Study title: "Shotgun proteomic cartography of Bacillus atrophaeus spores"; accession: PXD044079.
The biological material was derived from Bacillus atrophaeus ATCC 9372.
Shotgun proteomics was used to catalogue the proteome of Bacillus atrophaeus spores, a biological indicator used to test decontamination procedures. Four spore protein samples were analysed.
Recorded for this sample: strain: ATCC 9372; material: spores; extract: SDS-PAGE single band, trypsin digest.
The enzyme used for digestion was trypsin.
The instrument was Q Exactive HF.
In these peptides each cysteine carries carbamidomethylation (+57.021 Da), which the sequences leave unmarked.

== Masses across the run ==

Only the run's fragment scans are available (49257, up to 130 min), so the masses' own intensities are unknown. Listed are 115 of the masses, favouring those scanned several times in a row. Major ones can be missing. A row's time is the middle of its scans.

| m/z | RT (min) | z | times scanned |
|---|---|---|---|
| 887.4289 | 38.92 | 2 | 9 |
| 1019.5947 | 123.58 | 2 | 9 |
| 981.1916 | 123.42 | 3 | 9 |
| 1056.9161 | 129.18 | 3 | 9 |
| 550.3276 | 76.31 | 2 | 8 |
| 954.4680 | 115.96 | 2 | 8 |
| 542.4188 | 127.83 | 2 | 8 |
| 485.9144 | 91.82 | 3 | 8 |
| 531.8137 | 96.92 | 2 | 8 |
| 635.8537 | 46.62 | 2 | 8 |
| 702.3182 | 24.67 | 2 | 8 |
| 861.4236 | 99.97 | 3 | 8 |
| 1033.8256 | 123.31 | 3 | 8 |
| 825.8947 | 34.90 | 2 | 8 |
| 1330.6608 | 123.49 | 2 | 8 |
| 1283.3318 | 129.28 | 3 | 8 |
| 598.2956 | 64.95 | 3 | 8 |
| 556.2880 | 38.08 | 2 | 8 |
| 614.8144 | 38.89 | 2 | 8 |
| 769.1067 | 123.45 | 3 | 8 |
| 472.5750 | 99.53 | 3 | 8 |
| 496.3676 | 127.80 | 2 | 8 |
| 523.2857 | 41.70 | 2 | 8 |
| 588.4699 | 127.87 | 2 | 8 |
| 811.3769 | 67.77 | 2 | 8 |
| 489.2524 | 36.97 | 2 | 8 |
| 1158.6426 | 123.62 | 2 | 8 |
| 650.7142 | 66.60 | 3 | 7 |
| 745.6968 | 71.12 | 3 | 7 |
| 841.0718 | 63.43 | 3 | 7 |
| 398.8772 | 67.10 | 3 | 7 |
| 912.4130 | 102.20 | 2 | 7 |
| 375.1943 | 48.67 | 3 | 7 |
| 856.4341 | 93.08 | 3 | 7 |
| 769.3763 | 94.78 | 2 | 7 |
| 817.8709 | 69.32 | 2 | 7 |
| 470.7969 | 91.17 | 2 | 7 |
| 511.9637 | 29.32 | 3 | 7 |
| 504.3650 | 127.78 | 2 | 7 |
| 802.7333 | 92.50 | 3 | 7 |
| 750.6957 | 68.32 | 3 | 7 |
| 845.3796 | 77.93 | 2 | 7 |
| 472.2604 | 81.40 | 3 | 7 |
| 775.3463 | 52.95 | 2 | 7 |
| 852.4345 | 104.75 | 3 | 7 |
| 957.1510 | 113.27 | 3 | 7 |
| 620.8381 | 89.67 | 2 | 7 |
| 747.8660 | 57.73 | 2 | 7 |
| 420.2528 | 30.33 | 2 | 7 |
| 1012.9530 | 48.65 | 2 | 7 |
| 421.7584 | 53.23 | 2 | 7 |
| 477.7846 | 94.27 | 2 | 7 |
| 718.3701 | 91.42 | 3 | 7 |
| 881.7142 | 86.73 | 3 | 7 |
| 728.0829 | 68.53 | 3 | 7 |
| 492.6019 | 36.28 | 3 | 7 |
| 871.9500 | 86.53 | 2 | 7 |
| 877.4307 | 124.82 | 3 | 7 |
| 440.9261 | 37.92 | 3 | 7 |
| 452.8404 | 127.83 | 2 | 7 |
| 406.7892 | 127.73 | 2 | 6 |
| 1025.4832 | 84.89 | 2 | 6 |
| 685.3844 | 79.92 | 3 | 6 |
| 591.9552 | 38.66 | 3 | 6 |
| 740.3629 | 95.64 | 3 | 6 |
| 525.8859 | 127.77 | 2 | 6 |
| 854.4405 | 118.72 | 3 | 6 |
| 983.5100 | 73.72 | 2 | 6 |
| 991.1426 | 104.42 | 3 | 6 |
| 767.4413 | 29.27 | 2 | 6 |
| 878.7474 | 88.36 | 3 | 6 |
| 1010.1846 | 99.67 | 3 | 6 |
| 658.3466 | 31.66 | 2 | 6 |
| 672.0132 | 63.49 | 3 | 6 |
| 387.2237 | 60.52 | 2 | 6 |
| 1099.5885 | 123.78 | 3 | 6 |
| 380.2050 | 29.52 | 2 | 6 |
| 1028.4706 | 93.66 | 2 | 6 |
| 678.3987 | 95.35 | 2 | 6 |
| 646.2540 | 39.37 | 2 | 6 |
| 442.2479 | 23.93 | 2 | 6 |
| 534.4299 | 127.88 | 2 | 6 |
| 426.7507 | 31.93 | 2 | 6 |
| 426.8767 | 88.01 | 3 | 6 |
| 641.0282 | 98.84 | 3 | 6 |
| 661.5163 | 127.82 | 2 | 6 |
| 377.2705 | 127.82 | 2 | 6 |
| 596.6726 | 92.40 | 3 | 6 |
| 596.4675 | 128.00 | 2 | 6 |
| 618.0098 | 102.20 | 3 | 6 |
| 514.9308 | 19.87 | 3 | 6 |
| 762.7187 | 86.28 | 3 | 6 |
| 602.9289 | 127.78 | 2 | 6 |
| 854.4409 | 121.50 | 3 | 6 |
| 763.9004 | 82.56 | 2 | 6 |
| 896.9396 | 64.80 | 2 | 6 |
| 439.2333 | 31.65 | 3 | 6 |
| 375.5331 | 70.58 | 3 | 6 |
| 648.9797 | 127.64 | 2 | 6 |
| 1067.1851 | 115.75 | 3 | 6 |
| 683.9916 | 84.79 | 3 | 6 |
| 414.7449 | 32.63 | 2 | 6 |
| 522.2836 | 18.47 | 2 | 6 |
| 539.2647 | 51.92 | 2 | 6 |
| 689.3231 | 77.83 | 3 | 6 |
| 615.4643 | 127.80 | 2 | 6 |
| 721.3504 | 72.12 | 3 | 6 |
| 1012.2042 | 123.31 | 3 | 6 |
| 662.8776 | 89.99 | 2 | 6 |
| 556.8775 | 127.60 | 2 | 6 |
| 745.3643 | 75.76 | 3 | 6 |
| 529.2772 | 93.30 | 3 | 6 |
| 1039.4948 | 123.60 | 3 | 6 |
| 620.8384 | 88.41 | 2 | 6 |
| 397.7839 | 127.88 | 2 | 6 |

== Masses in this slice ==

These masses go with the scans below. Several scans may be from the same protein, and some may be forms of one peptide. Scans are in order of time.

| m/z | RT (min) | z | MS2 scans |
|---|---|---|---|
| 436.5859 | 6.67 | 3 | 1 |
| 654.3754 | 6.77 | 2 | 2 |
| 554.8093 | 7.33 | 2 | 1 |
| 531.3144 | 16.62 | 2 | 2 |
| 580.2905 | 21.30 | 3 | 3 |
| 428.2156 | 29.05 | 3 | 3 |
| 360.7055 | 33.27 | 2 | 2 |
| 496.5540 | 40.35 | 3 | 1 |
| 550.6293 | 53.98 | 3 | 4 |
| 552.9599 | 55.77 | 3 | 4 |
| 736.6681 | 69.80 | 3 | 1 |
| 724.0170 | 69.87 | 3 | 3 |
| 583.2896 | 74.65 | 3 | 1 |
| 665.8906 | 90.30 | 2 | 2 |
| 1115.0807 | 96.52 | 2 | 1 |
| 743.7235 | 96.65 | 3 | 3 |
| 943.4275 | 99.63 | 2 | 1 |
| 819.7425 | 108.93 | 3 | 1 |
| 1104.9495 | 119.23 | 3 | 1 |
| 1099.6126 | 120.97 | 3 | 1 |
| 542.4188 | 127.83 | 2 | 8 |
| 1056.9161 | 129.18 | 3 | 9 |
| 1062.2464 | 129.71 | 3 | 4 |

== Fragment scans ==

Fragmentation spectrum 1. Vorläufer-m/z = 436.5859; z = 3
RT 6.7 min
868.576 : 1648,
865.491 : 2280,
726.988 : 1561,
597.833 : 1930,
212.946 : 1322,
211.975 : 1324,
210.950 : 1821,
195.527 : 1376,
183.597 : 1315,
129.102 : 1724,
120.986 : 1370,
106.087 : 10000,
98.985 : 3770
Peak labels:
y8	865.491
y11(2+)	597.833
y1-H2O	129.102
Peptide: LSNKPEKGHVAK
Probability: 60%
Alternatives: none in contention
From: Large ribosomal subunit protein uL3 (rplC, A0ABN3ZFE3), if the peptide is right

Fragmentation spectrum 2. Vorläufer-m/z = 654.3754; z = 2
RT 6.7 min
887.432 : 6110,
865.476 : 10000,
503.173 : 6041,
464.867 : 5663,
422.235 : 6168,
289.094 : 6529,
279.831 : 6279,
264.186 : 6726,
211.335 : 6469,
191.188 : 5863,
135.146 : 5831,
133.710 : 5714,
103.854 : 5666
Peak labels:
y8	865.476
Peptide: LSNKPEKGHVAK
Probability: 60%
Alternatives: none in contention
From: Large ribosomal subunit protein uL3 (rplC, A0ABN3ZFE3), if the peptide is right

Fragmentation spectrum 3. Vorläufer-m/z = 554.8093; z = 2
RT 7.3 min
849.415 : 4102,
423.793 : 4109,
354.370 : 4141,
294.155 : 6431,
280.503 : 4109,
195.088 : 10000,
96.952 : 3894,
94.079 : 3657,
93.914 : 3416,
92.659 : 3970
Peak labels:
b2	195.088
b3	294.155
Peptide: GHVAKAETAPK
Probability: 60%
Alternatives: none in contention
From: Large ribosomal subunit protein uL3 (rplC, A0ABN3ZFE3), if the peptide is right

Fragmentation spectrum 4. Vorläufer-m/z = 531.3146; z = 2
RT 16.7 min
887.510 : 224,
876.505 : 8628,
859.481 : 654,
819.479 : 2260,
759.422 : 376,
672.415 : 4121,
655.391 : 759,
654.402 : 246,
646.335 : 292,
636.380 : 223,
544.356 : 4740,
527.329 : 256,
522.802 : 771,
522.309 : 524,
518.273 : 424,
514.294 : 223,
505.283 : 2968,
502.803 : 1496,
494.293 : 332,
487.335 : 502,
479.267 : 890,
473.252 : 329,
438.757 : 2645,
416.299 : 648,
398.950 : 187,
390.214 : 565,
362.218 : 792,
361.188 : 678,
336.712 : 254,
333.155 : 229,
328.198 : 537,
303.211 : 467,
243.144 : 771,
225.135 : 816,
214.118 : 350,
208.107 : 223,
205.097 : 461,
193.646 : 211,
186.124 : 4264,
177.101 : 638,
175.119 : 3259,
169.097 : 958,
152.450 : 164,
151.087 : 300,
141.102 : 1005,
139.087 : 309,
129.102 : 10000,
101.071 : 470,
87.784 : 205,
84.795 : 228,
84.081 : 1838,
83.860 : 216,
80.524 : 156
Peak labels:
y1	175.119
y2	303.211
y3	416.299
y4	487.335
y5	544.356
y6	672.415
y6(2+)	336.712
y7	819.479
y8	876.505
y8(2+)	438.757
y9(2+)	502.803
b2	186.124
b3	243.144
b4	390.214
b5	518.273
b7	646.335
b8	759.422
b9	887.510
y5-NH3	527.329
y6-NH3	655.391
y6-NH3(2+)	328.198
y8-NH3	859.481
y9-NH3(2+)	494.293
b2-NH3	169.097
b3-H2O	225.135
a4	362.218
parent-H2O(2+)	522.309
parent-NH3(2+)	522.802
internal-GF-CO	177.101
internal-GF	205.097
internal-GFQ	333.155
imm. K-NH3	84.081
imm. Q	101.071
Peptide: GKGFQGAIKR
Probability: 99%
Alternatives: none in contention
From: Large ribosomal subunit protein uL3 (rplC, A0ABN3ZFE3)

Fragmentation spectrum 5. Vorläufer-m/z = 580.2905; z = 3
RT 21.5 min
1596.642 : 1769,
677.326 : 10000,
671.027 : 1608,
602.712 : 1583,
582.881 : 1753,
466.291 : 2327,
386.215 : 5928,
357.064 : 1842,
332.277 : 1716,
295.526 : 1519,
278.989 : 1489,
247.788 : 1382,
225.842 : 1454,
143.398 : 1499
Peak labels:
y3	386.215
b12(2+)	677.326
Peptide: YHRRPGSMGPVDPNR
Probability: 60%
Alternatives: none in contention
From: Large ribosomal subunit protein uL3 (rplC, A0ABN3ZFE3), if the peptide is right

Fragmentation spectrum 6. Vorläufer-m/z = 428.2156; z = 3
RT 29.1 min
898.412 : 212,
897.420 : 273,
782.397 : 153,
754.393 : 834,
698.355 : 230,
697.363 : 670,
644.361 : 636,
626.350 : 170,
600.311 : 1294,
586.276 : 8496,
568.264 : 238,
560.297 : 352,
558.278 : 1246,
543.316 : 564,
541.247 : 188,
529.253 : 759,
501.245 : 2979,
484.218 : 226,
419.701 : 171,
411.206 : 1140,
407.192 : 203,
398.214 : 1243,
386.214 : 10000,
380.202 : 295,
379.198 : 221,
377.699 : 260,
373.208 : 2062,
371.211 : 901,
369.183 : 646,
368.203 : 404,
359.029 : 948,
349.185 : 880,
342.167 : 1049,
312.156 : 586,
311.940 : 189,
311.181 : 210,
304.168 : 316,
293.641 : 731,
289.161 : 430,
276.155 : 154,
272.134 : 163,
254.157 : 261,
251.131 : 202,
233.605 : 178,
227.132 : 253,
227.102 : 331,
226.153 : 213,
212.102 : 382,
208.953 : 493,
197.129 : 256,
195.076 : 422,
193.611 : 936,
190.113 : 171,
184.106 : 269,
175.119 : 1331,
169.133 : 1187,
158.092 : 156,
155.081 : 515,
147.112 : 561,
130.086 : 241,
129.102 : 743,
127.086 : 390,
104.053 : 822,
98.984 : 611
Peak labels:
y1	175.119
y2	289.161
y3	386.214
y3(2+)	193.611
y4	501.245
y5	600.311
y6	697.363
y6(2+)	349.185
y7(2+)	377.699
b2	254.157
b3	311.181
b4	398.214
b5	529.253
b6	586.276
b6(2+)	293.641
b7(2+)	342.167
b8	782.397
b9	897.420
y1-NH3	158.092
y2-NH3	272.134
y3-H2O	368.203
y4-NH3	484.218
b4-H2O	380.202
b6-H2O	568.264
a6	558.278
internal-PG-CO	127.086
internal-PG	155.081
internal-PV-CO	169.133
internal-PN-CO	184.106
internal-PV	197.129
internal-PN	212.102
internal-PVD	312.156
imm. M	104.053
Peptide: RPGSMGPVDPNR
Probability: 99%
Alternatives: none in contention
From: Large ribosomal subunit protein uL3 (rplC, A0ABN3ZFE3)

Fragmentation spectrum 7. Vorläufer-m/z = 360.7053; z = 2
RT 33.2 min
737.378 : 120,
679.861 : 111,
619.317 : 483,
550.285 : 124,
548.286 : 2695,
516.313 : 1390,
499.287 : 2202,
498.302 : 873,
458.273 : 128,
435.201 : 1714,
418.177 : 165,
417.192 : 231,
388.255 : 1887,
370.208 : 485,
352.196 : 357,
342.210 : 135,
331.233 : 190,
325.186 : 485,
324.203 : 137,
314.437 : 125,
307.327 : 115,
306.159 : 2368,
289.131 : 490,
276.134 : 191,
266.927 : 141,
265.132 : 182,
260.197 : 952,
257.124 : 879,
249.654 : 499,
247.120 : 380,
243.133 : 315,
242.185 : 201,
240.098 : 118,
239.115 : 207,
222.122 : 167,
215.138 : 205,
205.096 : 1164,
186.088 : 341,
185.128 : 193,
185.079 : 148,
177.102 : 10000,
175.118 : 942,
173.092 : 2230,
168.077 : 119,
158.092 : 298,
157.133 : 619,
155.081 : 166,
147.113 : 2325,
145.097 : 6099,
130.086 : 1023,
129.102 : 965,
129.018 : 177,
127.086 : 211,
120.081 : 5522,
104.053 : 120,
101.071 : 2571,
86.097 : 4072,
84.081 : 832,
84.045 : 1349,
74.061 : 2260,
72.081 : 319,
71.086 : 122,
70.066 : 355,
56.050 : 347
Peak labels:
y1	147.113
y2	260.197
y3	331.233
y4	388.255
y5	516.313
b2	205.096
y1-H2O	129.102
y1-NH3	130.086
y2-H2O	242.185
y5-NH3	499.287
a2	177.102
parent-NH3(2+)	352.196
internal-AI-CO	157.133
internal-QG-CO	158.092
internal-AI	185.128
internal-QG	186.088
internal-QGA	257.124
internal-FQ	276.134
internal-QGAI	370.208
imm. Q-NH3	84.045
imm. K-NH3	84.081
imm. L/I	86.097
imm. Q	101.071
imm. F	120.081
Peptide: GFQGAIK
Probability: 99%
Alternatives: none in contention
From: Large ribosomal subunit protein uL3 (rplC, A0ABN3ZFE3)

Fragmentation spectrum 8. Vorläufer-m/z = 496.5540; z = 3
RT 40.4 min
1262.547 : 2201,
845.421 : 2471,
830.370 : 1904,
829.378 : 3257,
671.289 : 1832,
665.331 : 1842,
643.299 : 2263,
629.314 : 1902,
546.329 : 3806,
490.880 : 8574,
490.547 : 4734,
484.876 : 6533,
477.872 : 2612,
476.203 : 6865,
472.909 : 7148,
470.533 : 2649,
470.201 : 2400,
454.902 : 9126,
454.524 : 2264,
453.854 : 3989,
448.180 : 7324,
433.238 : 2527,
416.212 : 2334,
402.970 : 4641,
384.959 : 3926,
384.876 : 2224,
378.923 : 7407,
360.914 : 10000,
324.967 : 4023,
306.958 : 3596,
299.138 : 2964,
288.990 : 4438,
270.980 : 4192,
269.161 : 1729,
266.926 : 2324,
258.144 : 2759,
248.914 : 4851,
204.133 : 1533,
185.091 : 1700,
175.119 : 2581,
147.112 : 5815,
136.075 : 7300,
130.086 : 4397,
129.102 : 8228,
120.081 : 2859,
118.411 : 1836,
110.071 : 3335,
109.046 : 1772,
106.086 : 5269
Peak labels: nothing assigned
Peptide: no reliable match

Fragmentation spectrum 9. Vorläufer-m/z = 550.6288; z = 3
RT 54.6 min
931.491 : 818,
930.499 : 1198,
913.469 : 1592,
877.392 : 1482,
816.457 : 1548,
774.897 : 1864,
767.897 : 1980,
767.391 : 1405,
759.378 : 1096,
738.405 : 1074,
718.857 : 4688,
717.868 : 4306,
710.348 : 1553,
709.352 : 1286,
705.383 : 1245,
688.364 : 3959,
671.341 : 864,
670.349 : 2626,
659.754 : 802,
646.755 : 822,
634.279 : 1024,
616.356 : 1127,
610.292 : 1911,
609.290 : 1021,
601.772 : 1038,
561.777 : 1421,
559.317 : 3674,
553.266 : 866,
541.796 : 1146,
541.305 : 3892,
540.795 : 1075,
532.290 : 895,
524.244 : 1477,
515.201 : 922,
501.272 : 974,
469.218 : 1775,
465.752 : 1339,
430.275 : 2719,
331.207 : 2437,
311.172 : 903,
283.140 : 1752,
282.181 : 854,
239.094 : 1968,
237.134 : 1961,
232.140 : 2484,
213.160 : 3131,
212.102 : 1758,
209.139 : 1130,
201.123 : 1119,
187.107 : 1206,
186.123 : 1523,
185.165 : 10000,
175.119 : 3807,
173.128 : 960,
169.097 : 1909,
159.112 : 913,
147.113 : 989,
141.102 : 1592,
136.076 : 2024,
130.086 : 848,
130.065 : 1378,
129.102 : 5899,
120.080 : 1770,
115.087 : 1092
Peak labels: nothing assigned
Peptide: not identified

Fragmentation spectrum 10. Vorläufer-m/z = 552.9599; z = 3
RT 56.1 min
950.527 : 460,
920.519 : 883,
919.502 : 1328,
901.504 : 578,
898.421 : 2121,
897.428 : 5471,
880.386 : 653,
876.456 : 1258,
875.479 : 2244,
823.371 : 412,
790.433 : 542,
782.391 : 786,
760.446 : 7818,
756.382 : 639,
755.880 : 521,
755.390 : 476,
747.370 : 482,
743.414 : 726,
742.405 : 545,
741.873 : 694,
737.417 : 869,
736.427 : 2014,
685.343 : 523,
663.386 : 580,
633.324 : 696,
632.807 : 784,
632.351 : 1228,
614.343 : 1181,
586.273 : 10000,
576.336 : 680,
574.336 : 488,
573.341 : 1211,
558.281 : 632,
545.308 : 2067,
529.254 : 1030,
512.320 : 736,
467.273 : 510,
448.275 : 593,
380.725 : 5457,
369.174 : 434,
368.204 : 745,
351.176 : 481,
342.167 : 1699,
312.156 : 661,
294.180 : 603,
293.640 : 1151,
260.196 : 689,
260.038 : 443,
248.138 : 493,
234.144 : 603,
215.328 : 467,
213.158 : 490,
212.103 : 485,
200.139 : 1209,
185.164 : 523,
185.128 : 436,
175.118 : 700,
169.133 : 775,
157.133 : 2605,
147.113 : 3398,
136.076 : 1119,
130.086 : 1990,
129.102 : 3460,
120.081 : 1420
Against scan 6, this peptide measures about 374.23 Da heavier. The peaks in common include scan 6's b5, b6, b6(2+), b7(2+), b8 and b9. Moved by the same mass, divided by the ion's charge: that scan's y2 to 663.386 (y5 here), y3 to 760.446 (y6 here), y3(2+) to 380.725 (y6(2+) here), y4 to 875.479 (y7 here).
Peak labels:
y1	147.113
y2	294.180
y5	663.386
y6	760.446
y6(2+)	380.725
y7	875.479
b5	529.254
b6	586.273
b6(2+)	293.640
b7(2+)	342.167
b8	782.391
b9	897.428
b12(2+)	632.807
b14(2+)	755.880
y1-H2O	129.102
y1-NH3	130.086
y6-NH3	743.414
y14-H2O(2+)	741.873
b9-NH3	880.386
b14-NH3(2+)	747.370
a6	558.281
internal-PN	212.103
internal-PVD	312.156
internal-PNR	368.204
internal-GPVD	369.174
internal-PNRV	467.273
internal-PNRVF	614.343
imm. F	120.081
b14(2+)+i	756.382
Peptide: RPGSMGPVDPNRVFK
Probability: 99%
Alternatives: none in contention
From: Large ribosomal subunit protein uL3 (rplC, A0ABN3ZFE3)

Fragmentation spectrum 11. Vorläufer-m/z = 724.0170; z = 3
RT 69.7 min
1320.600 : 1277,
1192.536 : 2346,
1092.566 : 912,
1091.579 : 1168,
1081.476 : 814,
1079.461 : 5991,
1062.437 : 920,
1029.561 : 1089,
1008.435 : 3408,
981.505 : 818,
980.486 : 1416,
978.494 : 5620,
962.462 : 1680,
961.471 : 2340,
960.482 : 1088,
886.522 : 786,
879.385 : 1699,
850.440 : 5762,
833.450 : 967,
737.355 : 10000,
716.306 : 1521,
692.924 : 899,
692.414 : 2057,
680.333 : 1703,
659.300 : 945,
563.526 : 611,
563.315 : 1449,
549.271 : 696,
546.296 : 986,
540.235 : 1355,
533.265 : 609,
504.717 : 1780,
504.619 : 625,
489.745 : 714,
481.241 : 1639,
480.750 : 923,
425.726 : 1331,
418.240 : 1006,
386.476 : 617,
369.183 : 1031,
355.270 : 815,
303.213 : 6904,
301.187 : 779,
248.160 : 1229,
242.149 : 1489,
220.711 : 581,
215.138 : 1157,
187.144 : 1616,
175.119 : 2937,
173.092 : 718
Peak labels:
y1	175.119
y2	303.213
y3	418.240
y4	533.265
y5	680.333
y6	737.355
y6(2+)	369.183
y7	850.440
y7(2+)	425.726
y8	978.494
y8(2+)	489.745
y9	1091.579
y9(2+)	546.296
b3	301.187
b6	659.300
b8	879.385
b9	1008.435
b9(2+)	504.717
b10	1079.461
b10(2+)	540.235
b11	1192.536
b12	1320.600
y8-H2O	960.482
y8-NH3	961.471
y8-H2O(2+)	480.750
y8-NH3(2+)	481.241
b10-NH3	1062.437
internal-TA	173.092
internal-IQ	242.149
Peptide: KTAENDGYEAIQLGFDDKR
Probability: 99%
Alternatives: none in contention
From: Large ribosomal subunit protein uL3 (rplC, A0ABN3ZFE3)
Probably co-isolated: KLILM[+15.9949]GAAAPAFTK (2+), giving y2 248.160, b3 355.270, y5 563.315, y9 833.450, y10 980.486

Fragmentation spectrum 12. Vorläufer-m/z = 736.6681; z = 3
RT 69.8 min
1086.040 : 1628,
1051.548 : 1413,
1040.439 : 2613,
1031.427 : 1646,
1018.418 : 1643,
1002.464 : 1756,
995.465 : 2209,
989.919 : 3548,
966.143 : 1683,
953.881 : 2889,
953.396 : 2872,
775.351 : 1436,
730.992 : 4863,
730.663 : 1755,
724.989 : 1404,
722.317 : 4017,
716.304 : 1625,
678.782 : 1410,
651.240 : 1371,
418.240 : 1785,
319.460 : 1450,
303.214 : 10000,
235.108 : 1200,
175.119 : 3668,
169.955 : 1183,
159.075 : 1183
Peak labels:
y1	175.119
y2	303.214
y3	418.240
y13(2+)	775.351
y17(2+)	989.919
b17(2+)	953.396
parent-H2O(3+)	730.663
parent-NH3(3+)	730.992
Peptide: KTAENDGYEAIQLGFDDKR with a calcium ion in place of two protons (+37.947 Da); the site is not settled
Probability: 40%
Alternatives: none in contention
From: Large ribosomal subunit protein uL3 (rplC, A0ABN3ZFE3), if the peptide is right

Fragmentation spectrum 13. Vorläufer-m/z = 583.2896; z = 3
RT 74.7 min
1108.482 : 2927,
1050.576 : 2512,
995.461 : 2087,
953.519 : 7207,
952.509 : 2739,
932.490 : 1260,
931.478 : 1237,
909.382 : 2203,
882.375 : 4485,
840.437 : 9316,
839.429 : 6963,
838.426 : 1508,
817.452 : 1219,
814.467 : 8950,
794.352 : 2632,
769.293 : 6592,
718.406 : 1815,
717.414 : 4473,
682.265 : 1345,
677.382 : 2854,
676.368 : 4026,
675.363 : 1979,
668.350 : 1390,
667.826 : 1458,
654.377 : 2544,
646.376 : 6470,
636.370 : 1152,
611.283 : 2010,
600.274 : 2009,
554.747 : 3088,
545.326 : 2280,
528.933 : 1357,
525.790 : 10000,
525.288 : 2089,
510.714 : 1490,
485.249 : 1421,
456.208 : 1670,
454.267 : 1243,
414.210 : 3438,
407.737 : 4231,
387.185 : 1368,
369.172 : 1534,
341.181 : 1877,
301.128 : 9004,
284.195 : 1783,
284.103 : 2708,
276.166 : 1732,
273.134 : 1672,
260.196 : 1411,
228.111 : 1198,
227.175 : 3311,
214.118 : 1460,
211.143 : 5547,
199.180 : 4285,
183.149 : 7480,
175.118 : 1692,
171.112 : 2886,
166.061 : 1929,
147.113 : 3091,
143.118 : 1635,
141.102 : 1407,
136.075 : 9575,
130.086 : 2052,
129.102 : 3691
Peak labels:
y1	175.118
y3	485.249
y4	600.274
y5(2+)	369.172
y6	794.352
y7	909.382
y9	1108.482
y9(2+)	554.747
y10(2+)	611.283
y11(2+)	667.826
y13(3+)	528.933
b2	301.128
b3	414.210
y8-NH3(2+)	510.714
a2	273.134
imm. Y	136.075
Peptide: YHLIIAQDGHDYFR
Probability: 99%
Alternatives: none in contention
From: YcjH (BATR1942_03600, A0ABM5LV24)

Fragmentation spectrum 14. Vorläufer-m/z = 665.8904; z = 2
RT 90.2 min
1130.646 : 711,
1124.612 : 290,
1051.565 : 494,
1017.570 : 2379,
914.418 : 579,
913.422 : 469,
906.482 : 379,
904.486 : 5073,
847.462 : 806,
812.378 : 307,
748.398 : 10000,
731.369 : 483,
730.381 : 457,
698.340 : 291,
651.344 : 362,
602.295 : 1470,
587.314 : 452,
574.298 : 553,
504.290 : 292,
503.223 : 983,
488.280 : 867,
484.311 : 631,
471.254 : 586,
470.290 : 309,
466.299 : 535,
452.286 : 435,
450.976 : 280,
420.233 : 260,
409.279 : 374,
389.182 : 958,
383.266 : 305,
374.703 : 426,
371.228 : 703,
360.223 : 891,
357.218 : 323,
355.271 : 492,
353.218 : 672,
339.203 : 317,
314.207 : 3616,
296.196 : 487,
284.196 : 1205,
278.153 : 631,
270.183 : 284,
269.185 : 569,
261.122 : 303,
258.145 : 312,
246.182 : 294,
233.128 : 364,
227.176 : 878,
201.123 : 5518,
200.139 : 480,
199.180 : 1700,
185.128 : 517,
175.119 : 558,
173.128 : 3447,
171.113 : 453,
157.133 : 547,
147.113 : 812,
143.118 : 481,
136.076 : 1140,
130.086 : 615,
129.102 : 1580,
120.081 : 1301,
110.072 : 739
Peak labels:
y1	147.113
y2	246.182
y3	360.223
y4	488.280
y5	651.344
y6	748.398
y6(2+)	374.703
y7	847.462
y8	904.486
y9	1017.570
y10	1130.646
b2	201.123
b3	314.207
b5	484.311
y1-H2O	129.102
y1-NH3	130.086
y4-NH3	471.254
y6-NH3	731.369
b3-H2O	296.196
b4-H2O	409.279
b5-H2O	466.299
a2	173.128
internal-IG-CO	143.118
internal-IG	171.113
internal-II-CO	199.180
internal-II	227.176
internal-PY-CO	233.128
internal-PY	261.122
internal-IIG	284.196
internal-IIGV	383.266
internal-PYQ	389.182
internal-PYQN	503.223
internal-PYQNV	602.295
imm. Y	136.076
Peptide: SIIIGVPYQNVK
Probability: 99%
Alternatives: none in contention
From: YcjH (BATR1942_03600, A0ABM5LV24)

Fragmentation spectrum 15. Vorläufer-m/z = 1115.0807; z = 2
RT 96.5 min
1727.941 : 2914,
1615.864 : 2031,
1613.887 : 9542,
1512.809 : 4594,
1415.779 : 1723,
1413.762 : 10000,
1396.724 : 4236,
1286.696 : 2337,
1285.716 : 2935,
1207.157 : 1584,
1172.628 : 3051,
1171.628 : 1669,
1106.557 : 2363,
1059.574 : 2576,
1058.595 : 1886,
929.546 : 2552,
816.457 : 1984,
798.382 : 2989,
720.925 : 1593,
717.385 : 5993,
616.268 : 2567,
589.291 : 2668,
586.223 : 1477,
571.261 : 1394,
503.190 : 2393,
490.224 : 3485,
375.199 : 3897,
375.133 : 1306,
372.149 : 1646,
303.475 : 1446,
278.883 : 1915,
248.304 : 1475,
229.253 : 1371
Peak labels:
y3	375.199
y4	490.224
y5	589.291
y6	717.385
y7	816.457
y8	929.546
y9	1058.595
y11	1285.716
y12	1413.762
y13	1512.809
y14	1613.887
b4	375.133
b5	503.190
b6	616.268
y12-NH3	1396.724
b8-H2O	798.382
parent-NH3(2+)	1106.557
internal-GGEQ	372.149
Peptide: MGGEQITVQNLEIVKVDAER
Probability: 99%
Alternatives: none in contention
From: Large ribosomal subunit protein uL3 (rplC, A0ABN3ZFE3)

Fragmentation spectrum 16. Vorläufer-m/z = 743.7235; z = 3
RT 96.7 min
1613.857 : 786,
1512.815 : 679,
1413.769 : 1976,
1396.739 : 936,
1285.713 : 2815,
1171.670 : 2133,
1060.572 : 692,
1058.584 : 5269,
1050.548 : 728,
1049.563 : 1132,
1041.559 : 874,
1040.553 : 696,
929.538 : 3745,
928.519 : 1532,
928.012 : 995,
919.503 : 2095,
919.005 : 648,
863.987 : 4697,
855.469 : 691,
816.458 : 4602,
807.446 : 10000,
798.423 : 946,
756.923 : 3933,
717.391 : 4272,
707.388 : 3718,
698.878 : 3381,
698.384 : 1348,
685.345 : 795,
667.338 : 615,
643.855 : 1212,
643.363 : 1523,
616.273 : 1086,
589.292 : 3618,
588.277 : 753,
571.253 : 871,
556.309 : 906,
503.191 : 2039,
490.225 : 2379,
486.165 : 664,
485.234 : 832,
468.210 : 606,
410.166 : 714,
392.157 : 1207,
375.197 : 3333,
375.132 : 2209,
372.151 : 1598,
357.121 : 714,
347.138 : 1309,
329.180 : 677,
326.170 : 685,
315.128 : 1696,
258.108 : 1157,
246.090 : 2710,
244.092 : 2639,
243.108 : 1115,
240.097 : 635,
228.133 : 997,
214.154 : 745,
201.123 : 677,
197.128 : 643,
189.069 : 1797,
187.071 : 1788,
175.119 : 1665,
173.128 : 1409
Same neutral mass as scan 15, in a different charge state and at about the same time. The peaks in common include that scan's y4, y5, y6, y7, y8, y9, y11 and y12.
Peak labels:
y1	175.119
y3	375.197
y4	490.225
y5	589.292
y6	717.391
y7	816.458
y8	929.538
y9	1058.584
y10	1171.670
y11	1285.713
y11(2+)	643.363
y12	1413.769
y12(2+)	707.388
y13(2+)	756.923
y14(2+)	807.446
y15(2+)	863.987
y16(2+)	928.012
y19(2+)	1049.563
b2	189.069
b3	246.090
b4	375.132
b5	503.191
b6	616.273
y9-NH3	1041.559
y12-NH3	1396.739
y12-H2O(2+)	698.384
y12-NH3(2+)	698.878
y15-NH3(2+)	855.469
y16-H2O(2+)	919.005
y16-NH3(2+)	919.503
b4-H2O	357.121
b5-NH3	486.165
a4	347.138
a6	588.277
internal-TV-CO	173.128
internal-GE	187.071
internal-TV	201.123
internal-VQ	228.133
internal-EQ-H2O	240.097
internal-QN	243.108
internal-GGE	244.092
internal-EQ	258.108
internal-GEQ	315.128
internal-TVQ	329.180
internal-GGEQ	372.151
internal-QNLE	485.234
y16(2+)+i	928.519
Peptide: MGGEQITVQNLEIVKVDAER
Probability: 99%
Alternatives: none in contention
From: Large ribosomal subunit protein uL3 (rplC, A0ABN3ZFE3)

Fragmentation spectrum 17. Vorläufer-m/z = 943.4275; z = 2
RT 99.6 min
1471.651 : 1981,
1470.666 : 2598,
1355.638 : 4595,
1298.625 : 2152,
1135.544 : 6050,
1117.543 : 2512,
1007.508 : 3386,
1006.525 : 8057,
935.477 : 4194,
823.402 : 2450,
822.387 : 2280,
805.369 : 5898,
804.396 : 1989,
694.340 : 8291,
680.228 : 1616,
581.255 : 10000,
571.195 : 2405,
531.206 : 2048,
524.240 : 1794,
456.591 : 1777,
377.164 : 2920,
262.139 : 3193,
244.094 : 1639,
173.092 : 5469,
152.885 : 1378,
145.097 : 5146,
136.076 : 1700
Peak labels:
y2	262.139
y3	377.164
y4	524.240
y5	581.255
y6	694.340
y7	822.387
y8	935.477
y9	1006.525
y10	1135.544
y11	1298.625
y12	1355.638
y13	1470.666
b2	173.092
b5	531.206
y7-H2O	804.396
y7-NH3	805.369
y10-H2O	1117.543
b6-NH3	571.195
a2	145.097
internal-EN	244.094
imm. Y	136.076
Peptide: TAENDGYEAIQLGFDDK
Probability: 99%
Alternatives: none in contention
From: Large ribosomal subunit protein uL3 (rplC, A0ABN3ZFE3)

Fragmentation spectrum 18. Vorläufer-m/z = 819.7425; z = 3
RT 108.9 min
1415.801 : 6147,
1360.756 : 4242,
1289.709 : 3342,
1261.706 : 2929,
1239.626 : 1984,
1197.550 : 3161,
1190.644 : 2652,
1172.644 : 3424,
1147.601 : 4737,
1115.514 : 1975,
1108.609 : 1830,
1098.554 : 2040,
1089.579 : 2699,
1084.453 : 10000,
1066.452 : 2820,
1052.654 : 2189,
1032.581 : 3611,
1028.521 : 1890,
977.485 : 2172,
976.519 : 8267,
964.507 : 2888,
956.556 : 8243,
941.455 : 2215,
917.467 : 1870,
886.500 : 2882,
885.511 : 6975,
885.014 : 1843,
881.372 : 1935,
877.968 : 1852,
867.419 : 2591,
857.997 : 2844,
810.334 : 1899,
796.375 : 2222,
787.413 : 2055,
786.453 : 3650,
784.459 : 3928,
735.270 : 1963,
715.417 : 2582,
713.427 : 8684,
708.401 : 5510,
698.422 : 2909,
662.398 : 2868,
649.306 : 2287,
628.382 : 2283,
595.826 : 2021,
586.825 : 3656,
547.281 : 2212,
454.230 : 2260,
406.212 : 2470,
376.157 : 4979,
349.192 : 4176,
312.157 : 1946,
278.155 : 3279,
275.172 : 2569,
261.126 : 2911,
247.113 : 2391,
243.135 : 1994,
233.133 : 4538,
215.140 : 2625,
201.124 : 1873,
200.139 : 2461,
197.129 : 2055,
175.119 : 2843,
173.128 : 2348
Peak labels:
y6	713.427
y7	784.459
y8	885.511
y9	1032.581
y10	1147.601
b10	1084.453
b11	1197.550
b8-H2O	881.372
b10-H2O	1066.452
internal-PNLE	454.230
Peptide: ETDVHTTDGQILDFTAPNLELK
Probability: 90%
Alternatives: none in contention
From: YcjH (BATR1942_03600, A0ABM5LV24)
Probably co-isolated: M[+15.9949]LDVNNFEYMNIGLASPDKIR (3+), giving y1 175.119, b3 376.157, y5 628.382, y6 715.417, y7 786.453, y9 956.556

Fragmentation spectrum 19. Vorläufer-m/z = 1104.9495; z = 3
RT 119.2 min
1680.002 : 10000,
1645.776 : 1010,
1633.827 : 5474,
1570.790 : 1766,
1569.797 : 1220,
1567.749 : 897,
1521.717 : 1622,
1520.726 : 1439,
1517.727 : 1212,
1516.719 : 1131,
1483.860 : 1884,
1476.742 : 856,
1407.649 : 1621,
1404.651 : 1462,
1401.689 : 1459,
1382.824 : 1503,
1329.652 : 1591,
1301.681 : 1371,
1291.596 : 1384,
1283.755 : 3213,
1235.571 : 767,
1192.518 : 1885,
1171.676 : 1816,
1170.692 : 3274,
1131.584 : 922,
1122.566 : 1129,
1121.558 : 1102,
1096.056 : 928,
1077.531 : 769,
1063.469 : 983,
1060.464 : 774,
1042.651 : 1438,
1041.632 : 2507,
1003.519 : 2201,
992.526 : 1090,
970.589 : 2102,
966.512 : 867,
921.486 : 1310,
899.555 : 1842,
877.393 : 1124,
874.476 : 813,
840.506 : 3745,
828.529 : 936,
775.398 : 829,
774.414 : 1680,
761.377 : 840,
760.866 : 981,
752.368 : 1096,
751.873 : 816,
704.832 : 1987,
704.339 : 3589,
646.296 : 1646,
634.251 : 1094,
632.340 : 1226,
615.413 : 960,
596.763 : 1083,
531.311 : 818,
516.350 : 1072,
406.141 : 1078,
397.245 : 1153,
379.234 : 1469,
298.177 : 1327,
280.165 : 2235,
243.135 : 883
Peak labels:
y4	516.350
y5	615.413
y7	828.529
y8	899.555
y9	970.589
y10	1041.632
y11	1170.692
y12	1283.755
y13	1382.824
y14	1483.860
y16	1680.002
y16(2+)	840.506
b7	774.414
b8	921.486
b9	992.526
b10	1121.558
b13	1407.649
b13(2+)	704.339
b14	1520.726
b14(2+)	760.866
b15	1633.827
b14-H2O(2+)	751.873
b14-NH3(2+)	752.368
internal-PVT-H2O	280.165
internal-PVT	298.177
internal-PVTV	397.245
b10+i	1122.566
b14+i	1521.717
Peptide: KIGM[+15.9949]TQVFAENGDLIPVTVIEAAANVVLQKK
Probability: 99%
Alternatives: none in contention
From: Large ribosomal subunit protein uL3 (rplC, A0ABN3ZFE3)

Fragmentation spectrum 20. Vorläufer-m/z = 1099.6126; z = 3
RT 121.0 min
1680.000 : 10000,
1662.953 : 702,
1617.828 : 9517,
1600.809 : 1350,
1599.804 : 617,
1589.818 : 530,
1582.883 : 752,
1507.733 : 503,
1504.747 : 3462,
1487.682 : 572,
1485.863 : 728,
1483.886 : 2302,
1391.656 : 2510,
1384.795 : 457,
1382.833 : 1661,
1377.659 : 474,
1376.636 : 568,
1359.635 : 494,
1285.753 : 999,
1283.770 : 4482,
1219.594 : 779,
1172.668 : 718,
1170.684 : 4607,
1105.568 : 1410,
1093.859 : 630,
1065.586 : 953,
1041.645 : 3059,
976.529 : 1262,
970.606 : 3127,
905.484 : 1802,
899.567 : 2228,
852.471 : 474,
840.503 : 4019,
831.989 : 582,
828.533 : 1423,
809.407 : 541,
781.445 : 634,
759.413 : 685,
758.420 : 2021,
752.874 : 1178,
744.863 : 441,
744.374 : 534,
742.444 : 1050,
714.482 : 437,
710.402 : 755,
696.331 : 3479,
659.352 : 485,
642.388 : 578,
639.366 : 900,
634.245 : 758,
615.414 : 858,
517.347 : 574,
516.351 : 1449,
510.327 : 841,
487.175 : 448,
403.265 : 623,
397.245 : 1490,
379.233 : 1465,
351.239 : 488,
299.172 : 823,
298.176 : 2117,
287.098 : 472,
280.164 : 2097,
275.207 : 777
Compared with scan 19, the neutral mass is about 16.01 Da lighter. The peaks in common include that scan's y9, y10, y11, y12, y13, y14, y16 and y16(2+). Moved by the same mass: that scan's b7 to 758.420, b8 to 905.484, b9 to 976.529, b10 to 1105.568, b13 to 1391.656.
Peak labels:
y2	275.207
y3	403.265
y4	516.351
y5	615.414
y6	714.482
y7	828.533
y8	899.567
y9	970.606
y10	1041.645
y11	1170.684
y12	1283.770
y12(2+)	642.388
y13	1382.833
y14	1483.886
y14(2+)	742.444
y16	1680.000
y16(2+)	840.503
b6	659.352
b7	758.420
b8	905.484
b9	976.529
b10	1105.568
b11	1219.594
b13	1391.656
b13(2+)	696.331
b14	1504.747
b14(2+)	752.874
b15	1617.828
b15(2+)	809.407
y16-NH3	1662.953
y16-NH3(2+)	831.989
b14-NH3(2+)	744.374
b15-H2O	1599.804
b15-NH3	1600.809
internal-PVT-H2O	280.164
internal-NGD	287.098
internal-PVT	298.176
internal-PVTV	397.245
internal-PVTVI	510.327
internal-PVTVIE	639.366
Peptide: KIGMTQVFAENGDLIPVTVIEAAANVVLQKK
Probability: 99%
Alternatives: none in contention
From: Large ribosomal subunit protein uL3 (rplC, A0ABN3ZFE3)

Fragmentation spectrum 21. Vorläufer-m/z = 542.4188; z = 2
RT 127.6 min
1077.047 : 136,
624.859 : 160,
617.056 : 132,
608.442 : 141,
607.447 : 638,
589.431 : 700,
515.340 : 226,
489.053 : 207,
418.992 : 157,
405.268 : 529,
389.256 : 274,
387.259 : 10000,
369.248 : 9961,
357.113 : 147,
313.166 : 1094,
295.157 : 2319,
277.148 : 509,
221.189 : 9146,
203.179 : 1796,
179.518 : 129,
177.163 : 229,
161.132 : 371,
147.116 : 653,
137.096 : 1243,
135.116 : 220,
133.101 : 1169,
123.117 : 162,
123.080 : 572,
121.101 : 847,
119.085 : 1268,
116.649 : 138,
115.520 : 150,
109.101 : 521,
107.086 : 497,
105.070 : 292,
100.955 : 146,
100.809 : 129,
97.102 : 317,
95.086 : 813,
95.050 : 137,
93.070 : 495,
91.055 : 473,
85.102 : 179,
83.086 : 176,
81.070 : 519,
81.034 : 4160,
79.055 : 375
Peak labels: nothing assigned
Peptide: no reliable match

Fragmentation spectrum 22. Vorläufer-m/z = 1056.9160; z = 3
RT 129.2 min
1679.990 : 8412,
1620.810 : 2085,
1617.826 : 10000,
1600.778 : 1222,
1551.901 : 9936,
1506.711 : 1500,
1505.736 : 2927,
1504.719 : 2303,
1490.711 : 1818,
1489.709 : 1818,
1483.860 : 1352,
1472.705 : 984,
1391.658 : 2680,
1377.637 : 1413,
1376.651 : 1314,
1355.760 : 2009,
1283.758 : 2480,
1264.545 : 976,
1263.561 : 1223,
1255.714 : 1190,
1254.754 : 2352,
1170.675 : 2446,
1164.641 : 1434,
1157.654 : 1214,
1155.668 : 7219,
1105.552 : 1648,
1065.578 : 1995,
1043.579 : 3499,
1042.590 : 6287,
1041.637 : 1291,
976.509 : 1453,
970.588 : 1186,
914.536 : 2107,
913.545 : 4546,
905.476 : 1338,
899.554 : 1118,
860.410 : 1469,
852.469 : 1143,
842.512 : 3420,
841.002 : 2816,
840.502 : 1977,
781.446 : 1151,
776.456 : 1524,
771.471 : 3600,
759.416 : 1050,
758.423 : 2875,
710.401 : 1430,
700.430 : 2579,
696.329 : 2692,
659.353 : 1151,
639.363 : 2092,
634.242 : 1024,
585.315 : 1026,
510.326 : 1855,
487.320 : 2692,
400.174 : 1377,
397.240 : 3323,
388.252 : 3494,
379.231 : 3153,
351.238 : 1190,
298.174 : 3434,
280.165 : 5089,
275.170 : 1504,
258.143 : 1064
Relative to scan 20, this peptide measures about 128.09 Da lighter. Shared peaks include that scan's b7, b8, b9, b10, b13, b13(2+), b14 and b15. Moved by the same mass: that scan's y3 to 275.170 (y2 here), y4 to 388.252 (y3 here), y5 to 487.320 (y4 here), y7 to 700.430 (y6 here), y8 to 771.471 (y7 here).
Peak labels:
y2	275.170
y3	388.252
y4	487.320
y6	700.430
y7	771.471
y8	842.512
y9	913.545
y10	1042.590
y11	1155.668
y12	1254.754
y15	1551.901
y15(2+)	776.456
y24(2+)	1255.714
b6	659.353
b7	758.423
b8	905.476
b9	976.509
b10	1105.552
b13	1391.658
b13(2+)	696.329
b14	1504.719
b15	1617.826
y2-NH3	258.143
b15-NH3	1600.778
internal-PVT-H2O	280.165
internal-PVT	298.174
internal-PVTV	397.240
internal-PVTVI	510.326
Peptide: KIGMTQVFAENGDLIPVTVIEAAANVVLQK
Probability: 99%
Alternatives: none in contention
From: Large ribosomal subunit protein uL3 (rplC, A0ABN3ZFE3)

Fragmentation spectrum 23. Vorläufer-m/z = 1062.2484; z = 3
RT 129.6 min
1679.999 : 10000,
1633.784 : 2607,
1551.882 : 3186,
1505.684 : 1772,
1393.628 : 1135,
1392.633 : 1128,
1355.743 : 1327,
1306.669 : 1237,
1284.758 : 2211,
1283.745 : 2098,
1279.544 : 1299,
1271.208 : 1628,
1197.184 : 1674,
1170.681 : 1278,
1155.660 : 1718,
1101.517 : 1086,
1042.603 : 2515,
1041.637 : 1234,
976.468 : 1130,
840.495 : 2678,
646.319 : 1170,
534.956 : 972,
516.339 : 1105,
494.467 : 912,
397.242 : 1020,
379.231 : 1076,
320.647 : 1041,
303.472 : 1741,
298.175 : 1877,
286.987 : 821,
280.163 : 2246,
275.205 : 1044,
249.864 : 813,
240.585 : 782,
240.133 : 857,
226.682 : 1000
Compared with scan 19, this peptide measures about 128.10 Da lighter. Recurring here: that scan's y4, y10, y11, y12, y16 and y16(2+). Shifted by that mass: that scan's b7 to 646.319 (b6 here), b13 to 1279.544 (b12 here), b14 to 1392.633 (b13 here).
Peak labels:
y2	275.205
y4	516.339
y10	1041.637
y11	1170.681
y12	1283.745
y16	1679.999
y16(2+)	840.495
b6	646.319
b12	1279.544
b13	1392.633
internal-PVT-H2O	280.163
internal-PVT	298.175
internal-PVTV	397.242
y12+i	1284.758
b13+i	1393.628
Peptide: IGM[+15.9949]TQVFAENGDLIPVTVIEAAANVVLQKK
Probability: 90%
Alternatives: none in contention
From: Large ribosomal subunit protein uL3 (rplC, A0ABN3ZFE3)

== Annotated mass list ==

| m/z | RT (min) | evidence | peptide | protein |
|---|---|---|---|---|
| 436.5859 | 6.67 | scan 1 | LSNKPEKGHVAK (uncertain) | rplC, if the peptide is right |
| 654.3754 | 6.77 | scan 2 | LSNKPEKGHVAK (uncertain) | rplC, if the peptide is right |
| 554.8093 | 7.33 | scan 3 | GHVAKAETAPK (uncertain) | rplC, if the peptide is right |
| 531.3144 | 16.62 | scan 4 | GKGFQGAIKR | rplC |
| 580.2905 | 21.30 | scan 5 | YHRRPGSMGPVDPNR (uncertain) | rplC, if the peptide is right |
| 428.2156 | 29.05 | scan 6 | RPGSMGPVDPNR | rplC |
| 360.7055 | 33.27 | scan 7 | GFQGAIK | rplC |
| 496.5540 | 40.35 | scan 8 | unlabelled | - |
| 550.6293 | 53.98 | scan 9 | unlabelled | - |
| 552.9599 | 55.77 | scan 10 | RPGSMGPVDPNRVFK | rplC |
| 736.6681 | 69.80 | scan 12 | KTAENDGYEAIQLGFDDKR with a calcium ion in place of two protons (+37.947 Da); the site is not settled (only a guess) | rplC, if the peptide is right |
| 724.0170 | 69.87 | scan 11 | KTAENDGYEAIQLGFDDKR | rplC |
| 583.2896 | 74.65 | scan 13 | YHLIIAQDGHDYFR | YcjH (A0ABM5LV24) |
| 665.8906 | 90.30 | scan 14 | SIIIGVPYQNVK | YcjH (A0ABM5LV24) |
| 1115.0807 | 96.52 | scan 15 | MGGEQITVQNLEIVKVDAER | rplC |
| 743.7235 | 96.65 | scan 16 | MGGEQITVQNLEIVKVDAER | rplC |
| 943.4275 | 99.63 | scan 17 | TAENDGYEAIQLGFDDK | rplC |
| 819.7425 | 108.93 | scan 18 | ETDVHTTDGQILDFTAPNLELK | YcjH (A0ABM5LV24) |
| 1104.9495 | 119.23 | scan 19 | KIGM[+15.9949]TQVFAENGDLIPVTVIEAAANVVLQKK | rplC |
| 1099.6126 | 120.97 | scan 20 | KIGMTQVFAENGDLIPVTVIEAAANVVLQKK | rplC |
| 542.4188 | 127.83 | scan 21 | unlabelled | - |
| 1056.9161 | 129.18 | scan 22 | KIGMTQVFAENGDLIPVTVIEAAANVVLQK | rplC |
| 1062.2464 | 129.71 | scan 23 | IGM[+15.9949]TQVFAENGDLIPVTVIEAAANVVLQKK | rplC |

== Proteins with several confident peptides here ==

- Scans 4, 6, 7, 10, 11, 15, 16, 17, 19, 20, 22 and 23: 10 peptides of Large ribosomal subunit protein uL3 (rplC, A0ABN3ZFE3). These scans cover residues 9-57, 116-125, 142-156 and 164-183 of its 209 residues. Scans 1, 2, 3, 5 and 12 may belong here too.
- Scans 13, 14 and 18: 3 peptides of YcjH (BATR1942_03600, A0ABM5LV24). These scans cover residues 38-51, 71-82 and 183-204 of its 240 residues.